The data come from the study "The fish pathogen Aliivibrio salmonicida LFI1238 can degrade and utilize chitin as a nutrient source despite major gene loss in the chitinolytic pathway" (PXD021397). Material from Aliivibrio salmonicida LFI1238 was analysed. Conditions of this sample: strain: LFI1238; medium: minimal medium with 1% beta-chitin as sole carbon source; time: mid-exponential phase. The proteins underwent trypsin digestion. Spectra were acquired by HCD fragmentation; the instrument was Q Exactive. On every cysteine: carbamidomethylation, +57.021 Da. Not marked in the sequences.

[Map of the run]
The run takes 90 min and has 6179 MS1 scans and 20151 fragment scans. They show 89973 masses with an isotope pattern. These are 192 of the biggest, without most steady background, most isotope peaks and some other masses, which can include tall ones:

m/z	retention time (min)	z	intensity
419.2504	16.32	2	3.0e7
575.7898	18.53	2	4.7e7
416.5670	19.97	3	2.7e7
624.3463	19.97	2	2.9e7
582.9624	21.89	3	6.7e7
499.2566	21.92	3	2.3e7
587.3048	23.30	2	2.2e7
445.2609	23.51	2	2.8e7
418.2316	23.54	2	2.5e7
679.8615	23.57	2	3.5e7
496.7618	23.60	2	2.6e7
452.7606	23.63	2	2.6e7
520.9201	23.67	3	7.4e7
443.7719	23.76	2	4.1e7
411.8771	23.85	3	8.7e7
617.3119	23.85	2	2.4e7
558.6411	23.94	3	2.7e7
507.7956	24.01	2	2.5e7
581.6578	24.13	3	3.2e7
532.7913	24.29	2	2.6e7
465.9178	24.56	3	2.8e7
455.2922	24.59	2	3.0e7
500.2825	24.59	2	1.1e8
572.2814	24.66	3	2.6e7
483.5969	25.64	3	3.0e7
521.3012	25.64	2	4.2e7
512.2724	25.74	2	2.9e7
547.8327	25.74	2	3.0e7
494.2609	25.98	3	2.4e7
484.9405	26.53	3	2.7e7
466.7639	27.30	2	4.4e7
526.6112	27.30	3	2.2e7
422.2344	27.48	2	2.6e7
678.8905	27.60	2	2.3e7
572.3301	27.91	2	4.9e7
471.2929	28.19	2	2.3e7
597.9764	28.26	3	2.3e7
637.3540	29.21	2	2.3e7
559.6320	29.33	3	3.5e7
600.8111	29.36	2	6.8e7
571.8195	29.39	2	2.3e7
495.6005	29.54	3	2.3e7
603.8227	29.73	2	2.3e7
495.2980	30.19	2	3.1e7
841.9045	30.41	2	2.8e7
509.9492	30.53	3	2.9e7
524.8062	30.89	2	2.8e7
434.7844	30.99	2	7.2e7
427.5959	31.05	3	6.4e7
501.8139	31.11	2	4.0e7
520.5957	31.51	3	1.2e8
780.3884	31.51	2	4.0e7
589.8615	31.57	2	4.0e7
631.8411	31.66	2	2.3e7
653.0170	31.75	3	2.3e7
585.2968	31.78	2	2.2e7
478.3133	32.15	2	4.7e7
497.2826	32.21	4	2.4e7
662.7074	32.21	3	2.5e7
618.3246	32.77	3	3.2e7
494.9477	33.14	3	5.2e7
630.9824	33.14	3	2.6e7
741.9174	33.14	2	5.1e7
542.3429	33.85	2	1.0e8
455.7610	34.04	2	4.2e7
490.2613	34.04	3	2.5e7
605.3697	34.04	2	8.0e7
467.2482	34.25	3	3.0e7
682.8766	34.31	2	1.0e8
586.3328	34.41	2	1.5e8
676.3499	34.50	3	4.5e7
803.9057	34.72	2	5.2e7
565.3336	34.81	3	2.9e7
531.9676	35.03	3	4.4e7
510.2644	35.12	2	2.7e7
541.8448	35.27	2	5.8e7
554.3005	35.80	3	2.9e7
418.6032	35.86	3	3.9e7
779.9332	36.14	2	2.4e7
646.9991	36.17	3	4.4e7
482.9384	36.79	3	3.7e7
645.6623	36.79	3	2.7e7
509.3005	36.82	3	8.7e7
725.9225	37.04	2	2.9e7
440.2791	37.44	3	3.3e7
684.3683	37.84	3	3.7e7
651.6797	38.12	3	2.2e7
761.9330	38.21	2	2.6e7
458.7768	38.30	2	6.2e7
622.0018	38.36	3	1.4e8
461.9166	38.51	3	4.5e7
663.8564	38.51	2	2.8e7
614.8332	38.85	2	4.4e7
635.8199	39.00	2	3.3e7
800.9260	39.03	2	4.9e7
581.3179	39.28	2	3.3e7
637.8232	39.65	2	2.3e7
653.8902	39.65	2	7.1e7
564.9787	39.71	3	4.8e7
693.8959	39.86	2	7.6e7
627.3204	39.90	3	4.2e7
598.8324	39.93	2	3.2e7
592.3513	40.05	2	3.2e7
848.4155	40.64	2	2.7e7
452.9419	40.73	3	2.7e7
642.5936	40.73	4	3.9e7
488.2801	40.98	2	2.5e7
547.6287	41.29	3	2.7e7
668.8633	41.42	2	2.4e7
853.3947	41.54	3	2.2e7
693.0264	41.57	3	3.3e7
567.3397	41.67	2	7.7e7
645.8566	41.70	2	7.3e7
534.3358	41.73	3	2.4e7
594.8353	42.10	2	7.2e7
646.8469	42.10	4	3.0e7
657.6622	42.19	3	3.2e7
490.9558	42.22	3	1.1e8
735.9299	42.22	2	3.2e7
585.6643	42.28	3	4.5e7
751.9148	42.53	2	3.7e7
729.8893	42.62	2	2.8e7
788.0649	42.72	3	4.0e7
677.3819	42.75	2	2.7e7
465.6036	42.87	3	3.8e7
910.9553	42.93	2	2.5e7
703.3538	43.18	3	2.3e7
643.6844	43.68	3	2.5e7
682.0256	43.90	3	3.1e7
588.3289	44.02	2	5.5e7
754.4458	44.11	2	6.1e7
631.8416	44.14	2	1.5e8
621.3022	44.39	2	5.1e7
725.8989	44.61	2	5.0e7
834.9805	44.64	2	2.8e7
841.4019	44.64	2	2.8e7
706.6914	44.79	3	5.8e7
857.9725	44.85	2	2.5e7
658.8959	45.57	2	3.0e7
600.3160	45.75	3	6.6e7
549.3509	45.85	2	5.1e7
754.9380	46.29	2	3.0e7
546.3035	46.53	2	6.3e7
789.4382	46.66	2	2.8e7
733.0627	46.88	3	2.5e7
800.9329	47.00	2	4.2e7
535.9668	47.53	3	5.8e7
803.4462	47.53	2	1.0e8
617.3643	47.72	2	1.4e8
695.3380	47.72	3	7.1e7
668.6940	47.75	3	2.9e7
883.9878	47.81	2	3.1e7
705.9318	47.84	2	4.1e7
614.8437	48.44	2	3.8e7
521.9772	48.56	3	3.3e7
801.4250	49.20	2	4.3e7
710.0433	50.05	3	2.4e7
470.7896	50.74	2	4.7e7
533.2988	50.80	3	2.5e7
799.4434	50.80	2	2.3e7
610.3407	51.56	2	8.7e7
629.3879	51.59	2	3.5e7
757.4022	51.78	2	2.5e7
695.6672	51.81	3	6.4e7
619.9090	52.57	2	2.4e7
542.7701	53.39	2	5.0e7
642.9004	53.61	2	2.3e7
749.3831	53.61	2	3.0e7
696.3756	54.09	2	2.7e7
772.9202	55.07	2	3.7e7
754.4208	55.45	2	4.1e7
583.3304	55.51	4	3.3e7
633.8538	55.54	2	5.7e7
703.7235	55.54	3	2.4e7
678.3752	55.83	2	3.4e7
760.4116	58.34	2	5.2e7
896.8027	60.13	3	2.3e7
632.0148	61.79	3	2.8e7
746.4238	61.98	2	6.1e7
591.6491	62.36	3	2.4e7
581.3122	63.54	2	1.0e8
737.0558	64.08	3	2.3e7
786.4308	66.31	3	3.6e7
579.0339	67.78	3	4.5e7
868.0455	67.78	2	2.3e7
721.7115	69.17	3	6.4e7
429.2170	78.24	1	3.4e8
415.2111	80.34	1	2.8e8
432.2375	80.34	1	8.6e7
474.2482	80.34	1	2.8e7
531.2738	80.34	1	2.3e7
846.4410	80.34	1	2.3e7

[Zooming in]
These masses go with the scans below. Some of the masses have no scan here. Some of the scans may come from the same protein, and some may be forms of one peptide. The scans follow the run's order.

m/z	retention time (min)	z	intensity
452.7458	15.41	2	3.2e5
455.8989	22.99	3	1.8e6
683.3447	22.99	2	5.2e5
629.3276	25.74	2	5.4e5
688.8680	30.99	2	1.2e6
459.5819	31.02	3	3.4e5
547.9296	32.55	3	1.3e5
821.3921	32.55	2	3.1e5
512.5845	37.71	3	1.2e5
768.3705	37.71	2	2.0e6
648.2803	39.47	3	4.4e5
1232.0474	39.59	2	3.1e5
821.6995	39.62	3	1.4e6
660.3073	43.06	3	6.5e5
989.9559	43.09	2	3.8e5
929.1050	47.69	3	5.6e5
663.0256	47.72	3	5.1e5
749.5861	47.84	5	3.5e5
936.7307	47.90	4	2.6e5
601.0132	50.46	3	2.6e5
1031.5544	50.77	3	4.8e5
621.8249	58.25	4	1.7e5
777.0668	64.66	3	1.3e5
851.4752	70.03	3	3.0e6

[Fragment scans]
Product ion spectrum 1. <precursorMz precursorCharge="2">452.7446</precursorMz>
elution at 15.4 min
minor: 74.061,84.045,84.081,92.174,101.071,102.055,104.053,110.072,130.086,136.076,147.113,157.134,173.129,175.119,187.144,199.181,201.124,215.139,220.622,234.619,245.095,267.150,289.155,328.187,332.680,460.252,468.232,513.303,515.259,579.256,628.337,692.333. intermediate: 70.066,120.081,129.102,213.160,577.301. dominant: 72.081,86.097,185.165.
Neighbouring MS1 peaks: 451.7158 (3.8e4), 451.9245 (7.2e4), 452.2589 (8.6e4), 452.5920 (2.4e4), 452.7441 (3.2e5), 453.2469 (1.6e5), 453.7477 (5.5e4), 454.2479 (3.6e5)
Proposed peptide: VLDPM[Oxidation]VSK (fairly high, 90%)
From: Formate acetyltransferase (pflB, B6EH58)
Peak assignments: 70.07 is imm P | 72.08 is imm V | 84.08 is imm K-NH3 | 86.10 is imm L/I | 104.05 is imm M | 129.10 is y(1)-H2O | 130.09 is y(1)-NH3 | 147.11 is y(1) | 185.17 is a(2) | 213.16 is b(2) | 245.10 is internal PM[Oxidation] | 289.16 is y(5)++ | 328.19 is b(3) | 513.30 is y(5)-CH4SO | 577.30 is y(5) | 692.33 is y(6)

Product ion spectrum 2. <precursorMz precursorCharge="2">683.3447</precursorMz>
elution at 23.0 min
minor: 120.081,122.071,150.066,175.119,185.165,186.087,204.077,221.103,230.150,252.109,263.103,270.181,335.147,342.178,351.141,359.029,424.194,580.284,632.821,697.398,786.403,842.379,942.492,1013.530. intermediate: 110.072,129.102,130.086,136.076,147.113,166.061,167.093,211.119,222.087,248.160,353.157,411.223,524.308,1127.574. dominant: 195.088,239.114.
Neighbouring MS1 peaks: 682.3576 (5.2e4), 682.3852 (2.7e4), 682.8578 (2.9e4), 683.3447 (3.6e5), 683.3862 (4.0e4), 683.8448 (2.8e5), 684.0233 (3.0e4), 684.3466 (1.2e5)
Proposed peptide: THNAGVFDIYTK (high, 99%)
From: Formate acetyltransferase (pflB, B6EH58)
Peak assignments: 110.07 is imm H | 120.08 is imm F | 129.10 is y(1)-H2O | 130.09 is y(1)-NH3 | 136.08 is imm Y | 147.11 is y(1) | 186.09 is internal NA | 211.12 is a(2) | 221.10 is b(2)-H2O | 230.15 is y(2)-H2O | 239.11 is b(2) | 248.16 is y(2) | 252.11 is internal HN | 263.10 is internal FD | 335.15 is b(3)-H2O | 342.18 is internal NAGV | 353.16 is b(3) | 411.22 is y(3) | 424.19 is b(4) | 524.31 is y(4) | 580.28 is b(6) | 632.82 is y(11)++ | 786.40 is y(6) | 842.38 is b(8) | 942.49 is y(8) | 1013.53 is y(9) | 1127.57 is y(10)

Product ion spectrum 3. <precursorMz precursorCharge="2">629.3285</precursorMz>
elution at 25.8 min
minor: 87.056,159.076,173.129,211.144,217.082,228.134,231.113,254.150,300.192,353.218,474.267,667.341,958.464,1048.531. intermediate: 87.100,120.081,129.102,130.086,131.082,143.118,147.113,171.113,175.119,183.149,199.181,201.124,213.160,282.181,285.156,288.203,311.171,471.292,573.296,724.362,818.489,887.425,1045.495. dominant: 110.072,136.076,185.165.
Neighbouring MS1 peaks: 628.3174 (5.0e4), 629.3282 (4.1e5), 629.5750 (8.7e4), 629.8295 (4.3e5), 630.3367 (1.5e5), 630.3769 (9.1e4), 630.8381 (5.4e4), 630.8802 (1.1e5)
Proposed peptide: VISAYGYSEIR (high, 99%)
From: Histidine--tRNA ligase (hisS, B6EGY8)
Peak assignments: 131.08 is internal SA-CO | 136.08 is imm Y | 159.08 is internal SA | 173.13 is internal IS-CO | 175.12 is y(1) | 185.17 is a(2) | 201.12 is internal IS | 213.16 is b(2) | 217.08 is internal SE | 282.18 is b(3)-H2O | 288.20 is y(2) | 300.19 is b(3) | 353.22 is b(4)-H2O | 667.34 is y(5) | 724.36 is y(6) | 887.43 is y(7) | 958.46 is y(8) | 1045.50 is y(9)

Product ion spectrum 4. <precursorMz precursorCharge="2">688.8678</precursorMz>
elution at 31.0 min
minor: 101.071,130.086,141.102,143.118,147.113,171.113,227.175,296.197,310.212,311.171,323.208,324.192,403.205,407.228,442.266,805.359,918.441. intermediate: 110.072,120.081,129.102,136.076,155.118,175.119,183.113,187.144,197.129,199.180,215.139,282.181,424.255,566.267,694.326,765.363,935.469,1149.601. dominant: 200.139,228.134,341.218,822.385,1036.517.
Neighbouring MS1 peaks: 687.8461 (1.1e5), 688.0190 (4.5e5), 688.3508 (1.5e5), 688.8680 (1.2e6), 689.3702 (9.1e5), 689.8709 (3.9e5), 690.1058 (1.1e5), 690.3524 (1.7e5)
Proposed peptide: NLLTLGAQYNNR (high, 99%)
From: Iron-containing alcohol dehydrogenase (VSAL_I1094, B6EJ51)
Peak assignments: 101.07 is imm Q | 136.08 is imm Y | 143.12 is internal LG-CO | 171.11 is internal LG | 175.12 is y(1) | 187.14 is internal LT-CO | 197.13 is internal LT-H2O | 199.18 is internal LL-CO | 200.14 is a(2) | 215.14 is internal LT | 227.18 is internal LL | 228.13 is b(2) | 323.21 is b(3)-H2O | 324.19 is b(3)-NH3 | 341.22 is b(3) | 403.21 is y(3) | 424.26 is b(4)-H2O | 442.27 is b(4) | 566.27 is y(4) | 694.33 is y(5) | 765.36 is y(6) | 805.36 is y(7)-NH3 | 822.39 is y(7) | 918.44 is y(8)-NH3 | 935.47 is y(8) | 1036.52 is y(9) | 1149.60 is y(10)

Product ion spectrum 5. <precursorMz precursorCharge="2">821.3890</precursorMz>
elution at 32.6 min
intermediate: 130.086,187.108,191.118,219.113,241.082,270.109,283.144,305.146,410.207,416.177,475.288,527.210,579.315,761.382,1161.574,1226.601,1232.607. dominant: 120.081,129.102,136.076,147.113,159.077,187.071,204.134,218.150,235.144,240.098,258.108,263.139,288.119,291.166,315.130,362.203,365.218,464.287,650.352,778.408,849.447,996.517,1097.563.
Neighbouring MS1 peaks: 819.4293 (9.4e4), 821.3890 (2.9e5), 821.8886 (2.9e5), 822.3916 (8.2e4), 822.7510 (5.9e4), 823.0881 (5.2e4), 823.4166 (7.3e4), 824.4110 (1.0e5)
Proposed peptide: TGEQETFAQADVFAK (high, 99%)
From: Histidine--tRNA ligase (hisS, B6EGY8)
Peak assignments: 120.08 is imm F | 129.10 is y(1)-H2O | 130.09 is y(1)-NH3 | 147.11 is y(1) | 159.08 is b(2) | 187.07 is internal GE | 191.12 is internal FA-CO | 218.15 is y(2) | 219.11 is internal FA | 240.10 is internal EQ-H2O | 258.11 is internal EQ | 270.11 is b(3)-H2O | 288.12 is b(3) | 315.13 is internal GEQ | 365.22 is y(3) | 416.18 is b(4) | 464.29 is y(4) | 527.21 is b(5)-H2O | 579.32 is y(5) | 650.35 is y(6) | 761.38 is y(7)-NH3 | 778.41 is y(7) | 849.45 is y(8) | 996.52 is y(9) | 1097.56 is y(10) | 1226.60 is y(11)
Likely co-fragmented peptide: VYFADNQDTLIASGK/2 at m/z 821.41, with 204.13 is y(2) | 263.14 is b(2) | 291.17 is y(3) | 362.20 is y(4) | 410.21 is b(3) | 475.29 is y(5) | 1161.57 is y(11) | 1232.61 is y(12)

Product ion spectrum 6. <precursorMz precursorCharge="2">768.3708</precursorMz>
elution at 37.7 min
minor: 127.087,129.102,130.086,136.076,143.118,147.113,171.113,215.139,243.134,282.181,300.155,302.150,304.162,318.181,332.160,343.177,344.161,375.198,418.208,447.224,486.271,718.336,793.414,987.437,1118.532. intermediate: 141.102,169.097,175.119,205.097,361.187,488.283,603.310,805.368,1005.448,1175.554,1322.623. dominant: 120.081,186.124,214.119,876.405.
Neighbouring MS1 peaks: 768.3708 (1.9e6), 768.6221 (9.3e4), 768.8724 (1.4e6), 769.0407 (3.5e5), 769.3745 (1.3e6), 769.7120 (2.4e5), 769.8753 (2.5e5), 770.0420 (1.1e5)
Proposed peptide: NVFGLEASDDLAER (high, 99%)
From: Iron-containing alcohol dehydrogenase (VSAL_I1094, B6EJ51)
Peak assignments: 120.08 is imm F | 143.12 is internal GL-CO | 171.11 is internal GL | 175.12 is y(1) | 186.12 is a(2) | 205.10 is internal FG | 214.12 is b(2) | 215.14 is internal LE-CO | 243.13 is internal LE | 300.16 is internal GLE | 304.16 is y(2) | 318.18 is internal FGL | 343.18 is b(3)-H2O | 344.16 is b(3)-NH3 | 361.19 is b(3) | 375.20 is y(3) | 418.21 is b(4) | 447.22 is internal FGLE | 488.28 is y(4) | 603.31 is y(5) | 718.34 is y(6) | 805.37 is y(7) | 876.41 is y(8) | 987.44 is y(9)-H2O | 1005.45 is y(9) | 1118.53 is y(10) | 1175.55 is y(11) | 1322.62 is y(12)

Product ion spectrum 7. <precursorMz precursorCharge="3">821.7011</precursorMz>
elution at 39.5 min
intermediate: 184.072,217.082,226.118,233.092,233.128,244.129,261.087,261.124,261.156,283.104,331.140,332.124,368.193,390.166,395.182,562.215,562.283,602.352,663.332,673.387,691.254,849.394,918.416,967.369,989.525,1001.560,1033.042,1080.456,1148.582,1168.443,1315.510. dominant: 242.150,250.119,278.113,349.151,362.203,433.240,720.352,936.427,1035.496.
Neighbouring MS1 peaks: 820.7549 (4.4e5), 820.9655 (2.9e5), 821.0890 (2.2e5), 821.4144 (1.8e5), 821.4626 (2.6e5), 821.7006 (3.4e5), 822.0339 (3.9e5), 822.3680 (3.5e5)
Proposed peptide: NYAPYEGDEEFLVSEGTEATNK (high, 99%)
From: Formate acetyltransferase (pflB, B6EH58)
Peak assignments: 217.08 is internal SE | 233.13 is internal PY-CO | 244.13 is y(2)-NH3 | 250.12 is a(2) | 261.09 is b(2)-NH3 | 261.12 is internal PY | 261.16 is y(2) | 278.11 is b(2) | 331.14 is b(3)-H2O | 332.12 is b(3)-NH3 | 349.15 is b(3) | 362.20 is y(3) | 390.17 is internal PYE | 433.24 is y(4) | 562.22 is internal PYEGD | 562.28 is y(5) | 663.33 is y(6) | 691.25 is internal PYEGDE | 720.35 is y(7) | 849.39 is y(8) | 918.42 is y(9)-H2O | 936.43 is y(9) | 1035.50 is y(10) | 1148.58 is y(11) | 1168.44 is b(10) | 1315.51 is b(11)

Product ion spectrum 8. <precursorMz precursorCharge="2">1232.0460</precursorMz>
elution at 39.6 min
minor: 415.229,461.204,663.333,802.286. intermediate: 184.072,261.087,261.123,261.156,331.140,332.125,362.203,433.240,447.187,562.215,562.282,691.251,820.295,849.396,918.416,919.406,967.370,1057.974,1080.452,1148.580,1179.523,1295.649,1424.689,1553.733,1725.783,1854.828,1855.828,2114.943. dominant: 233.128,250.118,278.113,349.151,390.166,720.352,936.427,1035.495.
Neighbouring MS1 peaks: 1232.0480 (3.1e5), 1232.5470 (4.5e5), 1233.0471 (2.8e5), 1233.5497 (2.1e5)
The same neutral mass as scan 7, at another charge and at about the same time. Recurring here: scan 7's y(4), y(5), y(6), y(7), y(8), y(9), y(10) and y(11).
Proposed peptide: NYAPYEGDEEFLVSEGTEATNK (high, 99%)
From: Formate acetyltransferase (pflB, B6EH58)
Peak assignments: 233.13 is internal PY-CO | 250.12 is a(2) | 261.09 is b(2)-NH3 | 261.12 is internal PY | 261.16 is y(2) | 278.11 is b(2) | 331.14 is b(3)-H2O | 332.13 is b(3)-NH3 | 349.15 is b(3) | 362.20 is y(3) | 390.17 is internal PYE | 415.23 is y(4)-H2O | 433.24 is y(4) | 447.19 is internal PYEG | 461.20 is internal APYE | 562.22 is internal PYEGD | 562.28 is y(5) | 663.33 is y(6) | 720.35 is y(7) | 849.40 is y(8) | 918.42 is y(9)-H2O | 919.41 is y(9)-NH3 | 936.43 is y(9) | 1035.50 is y(10) | 1057.97 is y(19)++ | 1148.58 is y(11) | 1295.65 is y(12) | 1424.69 is y(13) | 1553.73 is y(14) | 1725.78 is y(16) | 1854.83 is y(17) | 1855.83 is y(17) isotope | 2114.94 is y(19)

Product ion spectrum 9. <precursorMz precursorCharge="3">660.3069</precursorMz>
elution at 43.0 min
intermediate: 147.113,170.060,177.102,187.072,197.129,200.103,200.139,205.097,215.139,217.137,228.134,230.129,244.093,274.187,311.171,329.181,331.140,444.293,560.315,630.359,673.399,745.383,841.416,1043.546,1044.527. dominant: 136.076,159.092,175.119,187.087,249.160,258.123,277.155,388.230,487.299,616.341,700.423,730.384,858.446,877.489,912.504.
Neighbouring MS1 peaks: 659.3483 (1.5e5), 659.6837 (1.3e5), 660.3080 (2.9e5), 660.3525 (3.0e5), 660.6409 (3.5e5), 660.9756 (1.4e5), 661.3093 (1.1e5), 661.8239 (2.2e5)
Proposed peptide: AWTGFADGEWQNEVNVR (high, 99%)
From: Formate acetyltransferase (pflB, B6EH58)
Peak assignments: 159.09 is imm W | 175.12 is y(1) | 177.10 is internal GF-CO | 187.07 is internal AD | 205.10 is internal GF | 230.13 is a(2) | 244.09 is internal NE | 258.12 is b(2) | 274.19 is y(2) | 388.23 is y(3) | 487.30 is y(4) | 616.34 is y(5) | 730.38 is y(6) | 841.42 is y(7)-NH3 | 858.45 is y(7) | 1044.53 is y(8)

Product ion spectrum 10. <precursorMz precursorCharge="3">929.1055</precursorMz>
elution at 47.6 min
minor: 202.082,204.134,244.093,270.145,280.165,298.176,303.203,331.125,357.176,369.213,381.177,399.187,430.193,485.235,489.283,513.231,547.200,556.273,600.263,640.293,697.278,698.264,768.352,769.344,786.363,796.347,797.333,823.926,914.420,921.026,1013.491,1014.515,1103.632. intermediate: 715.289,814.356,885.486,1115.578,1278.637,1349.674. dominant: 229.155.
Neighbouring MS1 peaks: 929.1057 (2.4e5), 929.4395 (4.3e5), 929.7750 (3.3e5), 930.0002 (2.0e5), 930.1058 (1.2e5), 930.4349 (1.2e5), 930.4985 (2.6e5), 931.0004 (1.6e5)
Proposed peptide: LDQQATEQVTDNVSDVPATENSDVPL (fairly high, 90%)
From: Protein-export membrane protein SecG (secG, B6END9)
Peak assignments: 202.08 is internal NS | 229.16 is y(2) | 244.09 is internal DQ | 270.15 is internal PAT | 331.13 is internal TDN | 357.18 is b(3) | 369.21 is internal VPAT | 399.19 is internal SDVP | 430.19 is internal QATE | 485.24 is b(4) | 513.23 is internal PATEN | 556.27 is b(5) | 600.26 is internal PATENS | 640.29 is b(6)-NH3 | 768.35 is b(7)-H2O | 769.34 is b(7)-NH3 | 786.36 is b(7) | 914.42 is b(8) | 1013.49 is b(9)
Likely co-fragmented peptide: VIPSIAYTEPEVAWVGK/2 at m/z 930.00, with 204.13 is y(2) | 303.20 is y(3) | 489.28 is y(4) | 885.49 is y(8) | 1115.58 is y(10) | 1278.64 is y(11) | 1349.67 is y(12)

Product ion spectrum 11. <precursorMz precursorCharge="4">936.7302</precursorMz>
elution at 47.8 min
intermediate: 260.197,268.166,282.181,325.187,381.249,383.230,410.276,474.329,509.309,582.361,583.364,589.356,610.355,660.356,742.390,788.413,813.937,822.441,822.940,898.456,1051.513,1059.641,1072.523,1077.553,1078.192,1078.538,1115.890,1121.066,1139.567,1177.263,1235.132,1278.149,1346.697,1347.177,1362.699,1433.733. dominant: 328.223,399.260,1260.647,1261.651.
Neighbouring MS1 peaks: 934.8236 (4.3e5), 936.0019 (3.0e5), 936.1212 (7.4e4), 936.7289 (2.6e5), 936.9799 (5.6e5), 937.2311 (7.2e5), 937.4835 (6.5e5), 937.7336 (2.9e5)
Proposed peptide: TIIAIETFYHSLNSPTELTEHGDDKASAIDTIIK (fairly high, 90%)
From: Iron-containing alcohol dehydrogenase (VSAL_I1094, B6EJ51)
Peak assignments: 260.20 is y(2) | 328.22 is b(3) | 381.25 is b(4)-H2O | 399.26 is b(4) | 474.33 is y(4) | 589.36 is y(5) | 742.39 is y(14)++ | 1059.64 is y(10) | 1077.55 is y(20)++ | 1078.19 is y(29)+++ | 1115.89 is y(30)+++ | 1121.07 is y(21)++ | 1139.57 is y(31)+++ | 1177.26 is y(32)+++ | 1278.15 is y(24)++
Likely co-fragmented peptide: GGLPIATPIFDGAPESSIK/2 at m/z 935.50, with 325.19 is b(4) | 509.31 is b(6) | 610.36 is b(7) | 660.36 is y(6) | 788.41 is y(8) | 1260.65 is y(12)

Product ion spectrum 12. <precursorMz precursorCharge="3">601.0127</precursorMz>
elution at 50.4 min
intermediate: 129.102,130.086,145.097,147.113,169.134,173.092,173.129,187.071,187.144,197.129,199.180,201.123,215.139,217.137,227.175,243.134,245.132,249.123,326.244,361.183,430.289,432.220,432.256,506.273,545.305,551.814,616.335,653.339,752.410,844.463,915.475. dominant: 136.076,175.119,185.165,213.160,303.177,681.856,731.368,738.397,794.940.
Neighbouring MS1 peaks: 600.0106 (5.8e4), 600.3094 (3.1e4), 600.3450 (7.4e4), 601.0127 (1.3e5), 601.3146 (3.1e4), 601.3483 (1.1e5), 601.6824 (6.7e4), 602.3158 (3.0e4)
Proposed peptide: LVLLMETLELTDVRR (high, 99%)
From: Histidine--tRNA ligase (hisS, B6EGY8)
Peak assignments: 175.12 is y(1) | 185.17 is a(2) | 187.14 is internal TL-CO | 197.13 is internal TL-H2O | 199.18 is internal LL-CO | 213.16 is b(2) | 215.14 is internal TL | 217.14 is internal LM-CO | 227.18 is internal LL | 243.13 is internal LE | 245.13 is internal LM | 326.24 is b(3) | 430.29 is y(3) | 551.81 is y(9)++ | 616.34 is y(10)++ | 681.86 is y(11)++ | 738.40 is y(12)++ | 794.94 is y(13)++

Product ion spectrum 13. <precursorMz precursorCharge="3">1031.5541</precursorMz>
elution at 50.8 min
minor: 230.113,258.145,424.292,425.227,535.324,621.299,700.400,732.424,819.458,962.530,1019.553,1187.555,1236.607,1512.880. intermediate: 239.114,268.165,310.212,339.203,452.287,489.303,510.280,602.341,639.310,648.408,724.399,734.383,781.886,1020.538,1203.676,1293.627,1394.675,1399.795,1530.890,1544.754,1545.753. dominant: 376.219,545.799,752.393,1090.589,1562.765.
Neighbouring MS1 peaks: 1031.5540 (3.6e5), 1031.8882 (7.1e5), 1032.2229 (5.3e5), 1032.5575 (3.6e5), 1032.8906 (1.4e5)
Proposed peptide: HTVTEAIPLGAILTLPATGSESNSGSVITQK (high, 99%)
From: Iron-containing alcohol dehydrogenase (VSAL_I1094, B6EJ51)
Peak assignments: 230.11 is internal TQ | 239.11 is b(2) | 258.15 is y(2)-NH3 | 268.17 is internal PLG | 339.20 is internal PLGA | 376.22 is y(3) | 425.23 is b(8)++ | 452.29 is internal PLGAI | 489.30 is y(4) | 510.28 is b(10)++ | 545.80 is b(11)++ | 602.34 is b(12)++ | 621.30 is b(6)-H2O | 639.31 is b(6) | 700.40 is b(14)-H2O++ | 724.40 is a(7) | 732.42 is y(7) | 734.38 is b(7)-H2O | 752.39 is b(7) | 781.89 is y(16)++ | 819.46 is y(8) | 962.53 is b(9) | 1019.55 is b(10) | 1020.54 is y(10) | 1090.59 is b(11) | 1203.68 is b(12) | 1236.61 is y(12) | 1293.63 is y(13) | 1394.68 is y(14) | 1399.80 is b(14)-H2O | 1512.88 is b(15)-H2O | 1530.89 is b(15) | 1544.75 is y(16)-H2O | 1545.75 is y(16)-NH3 | 1562.77 is y(16)

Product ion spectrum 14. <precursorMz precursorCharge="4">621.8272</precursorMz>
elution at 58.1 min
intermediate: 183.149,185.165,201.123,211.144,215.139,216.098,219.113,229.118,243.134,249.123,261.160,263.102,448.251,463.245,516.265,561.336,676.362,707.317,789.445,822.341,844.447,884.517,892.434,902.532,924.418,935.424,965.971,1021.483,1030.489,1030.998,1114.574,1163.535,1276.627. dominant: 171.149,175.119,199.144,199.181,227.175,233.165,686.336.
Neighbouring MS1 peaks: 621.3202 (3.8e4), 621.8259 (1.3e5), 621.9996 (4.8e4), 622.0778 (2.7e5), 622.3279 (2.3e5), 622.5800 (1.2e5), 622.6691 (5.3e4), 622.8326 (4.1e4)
Proposed peptide: VVLIEFLEQHLDILDEDCKR (high, 99%)
From: Histidine--tRNA ligase (hisS, B6EGY8)
Peak assignments: 171.15 is a(2) | 175.12 is y(1) | 199.14 is b(2) | 463.25 is y(3) | 707.32 is y(5) | 822.34 is y(6) | 892.43 is y(14)++ | 935.42 is y(7) | 965.97 is y(15)++ | 1021.48 is y(16)-H2O++ | 1030.49 is y(16)++ | 1031.00 is y(16)++ isotope | 1163.54 is y(9) | 1276.63 is y(10)
Likely co-fragmented peptide: KEAEDLLSQFGDHLILDLSSVR/4 at m/z 622.08, with 448.25 is y(4) | 561.34 is y(5) | 676.36 is y(6) | 686.34 is b(6) | 789.45 is y(7) | 902.53 is y(8)

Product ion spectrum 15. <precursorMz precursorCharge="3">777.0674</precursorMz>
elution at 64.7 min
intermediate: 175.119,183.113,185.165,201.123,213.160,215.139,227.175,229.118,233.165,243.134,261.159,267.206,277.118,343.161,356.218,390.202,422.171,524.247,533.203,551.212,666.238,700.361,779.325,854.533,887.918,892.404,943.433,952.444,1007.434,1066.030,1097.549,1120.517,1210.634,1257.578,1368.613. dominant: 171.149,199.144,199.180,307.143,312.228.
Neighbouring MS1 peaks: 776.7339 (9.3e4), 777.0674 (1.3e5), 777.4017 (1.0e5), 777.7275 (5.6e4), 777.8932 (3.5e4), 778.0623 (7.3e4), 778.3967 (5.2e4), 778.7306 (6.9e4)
Proposed peptide: VVLIEFLEQHLDILDEDCK selected as M+1 (high, 99%)
From: Histidine--tRNA ligase (hisS, B6EGY8)
Peak assignments: 171.15 is a(2) | 185.17 is internal VL-CO | 199.14 is b(2) | 199.18 is internal LI-CO | 201.12 is internal LD-CO | 213.16 is internal VL | 215.14 is internal IE-CO | 227.18 is internal LI | 229.12 is internal LD | 233.17 is internal FL-CO | 243.13 is internal IE | 261.16 is internal FL | 277.12 is internal EF | 307.14 is y(2) | 312.23 is b(3) | 356.22 is internal LIE | 390.20 is internal IEF | 422.17 is y(3) | 533.20 is y(4)-H2O | 551.21 is y(4) | 666.24 is y(5) | 779.33 is y(6) | 887.92 is y(14)++ | 892.40 is y(7) | 943.43 is y(15)-H2O++ | 952.44 is y(15)++ | 1007.43 is y(8) | 1120.52 is y(9) | 1257.58 is y(10) | 1368.61 is y(11)-NH3

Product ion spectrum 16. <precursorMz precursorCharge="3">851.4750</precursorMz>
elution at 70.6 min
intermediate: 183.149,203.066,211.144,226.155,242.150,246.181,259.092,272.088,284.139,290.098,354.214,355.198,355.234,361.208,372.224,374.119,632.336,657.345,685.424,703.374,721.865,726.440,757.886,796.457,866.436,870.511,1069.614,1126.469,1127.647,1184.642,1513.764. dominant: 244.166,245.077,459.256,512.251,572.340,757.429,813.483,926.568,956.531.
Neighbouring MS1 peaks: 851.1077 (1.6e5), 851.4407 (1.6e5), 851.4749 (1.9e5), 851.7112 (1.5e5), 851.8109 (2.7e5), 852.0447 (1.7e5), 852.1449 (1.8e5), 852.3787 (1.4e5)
Proposed peptide: unassigned

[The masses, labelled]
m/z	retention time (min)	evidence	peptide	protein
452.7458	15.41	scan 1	VLDPM[Oxidation]VSK	pflB
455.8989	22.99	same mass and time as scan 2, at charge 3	THNAGVFDIYTK	pflB
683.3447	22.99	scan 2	THNAGVFDIYTK	pflB
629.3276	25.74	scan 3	VISAYGYSEIR	hisS
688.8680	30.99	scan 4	NLLTLGAQYNNR	Iron-containing alcohol dehydrogenase (B6EJ51)
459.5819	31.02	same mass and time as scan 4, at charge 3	NLLTLGAQYNNR	Iron-containing alcohol dehydrogenase (B6EJ51)
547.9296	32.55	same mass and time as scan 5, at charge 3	TGEQETFAQADVFAK	hisS
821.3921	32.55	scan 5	TGEQETFAQADVFAK	hisS
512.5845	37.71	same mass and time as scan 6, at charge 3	NVFGLEASDDLAER	Iron-containing alcohol dehydrogenase (B6EJ51)
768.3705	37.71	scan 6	NVFGLEASDDLAER	Iron-containing alcohol dehydrogenase (B6EJ51)
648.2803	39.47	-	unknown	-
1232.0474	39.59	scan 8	NYAPYEGDEEFLVSEGTEATNK	pflB
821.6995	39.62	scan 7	NYAPYEGDEEFLVSEGTEATNK	pflB
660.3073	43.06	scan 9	AWTGFADGEWQNEVNVR	pflB
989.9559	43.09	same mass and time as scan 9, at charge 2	AWTGFADGEWQNEVNVR	pflB
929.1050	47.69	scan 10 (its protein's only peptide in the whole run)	LDQQATEQVTDNVSDVPATENSDVPL	secG (rests on one peptide)
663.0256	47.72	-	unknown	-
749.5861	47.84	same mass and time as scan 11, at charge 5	TIIAIETFYHSLNSPTELTEHGDDKASAIDTIIK	Iron-containing alcohol dehydrogenase (B6EJ51)
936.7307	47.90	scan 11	TIIAIETFYHSLNSPTELTEHGDDKASAIDTIIK	Iron-containing alcohol dehydrogenase (B6EJ51)
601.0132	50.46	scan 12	LVLLMETLELTDVRR	hisS
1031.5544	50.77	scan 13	HTVTEAIPLGAILTLPATGSESNSGSVITQK	Iron-containing alcohol dehydrogenase (B6EJ51)
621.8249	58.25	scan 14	VVLIEFLEQHLDILDEDCKR	hisS
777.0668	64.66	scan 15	VVLIEFLEQHLDILDEDCK selected as M+1	hisS
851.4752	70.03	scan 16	unknown	-

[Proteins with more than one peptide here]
- Scans 1, 2, 7, 8 and 9: 4 peptides of Formate acetyltransferase (pflB, B6EH58). These scans cover residues 8-24, 30-51, 127-134 and 142-153 of its 758 residues.
- Scans 3, 5, 12, 14 and 15: 5 peptides of Histidine--tRNA ligase (hisS, B6EGY8). These scans cover residues 34-44, 181-200, 314-328 and 405-419 of its 424 residues.
- Scans 4, 6, 11 and 13: 4 peptides of Iron-containing alcohol dehydrogenase (VSAL_I1094, B6EJ51). These scans cover residues 121-151, 219-230 and 305-352 of its 382 residues.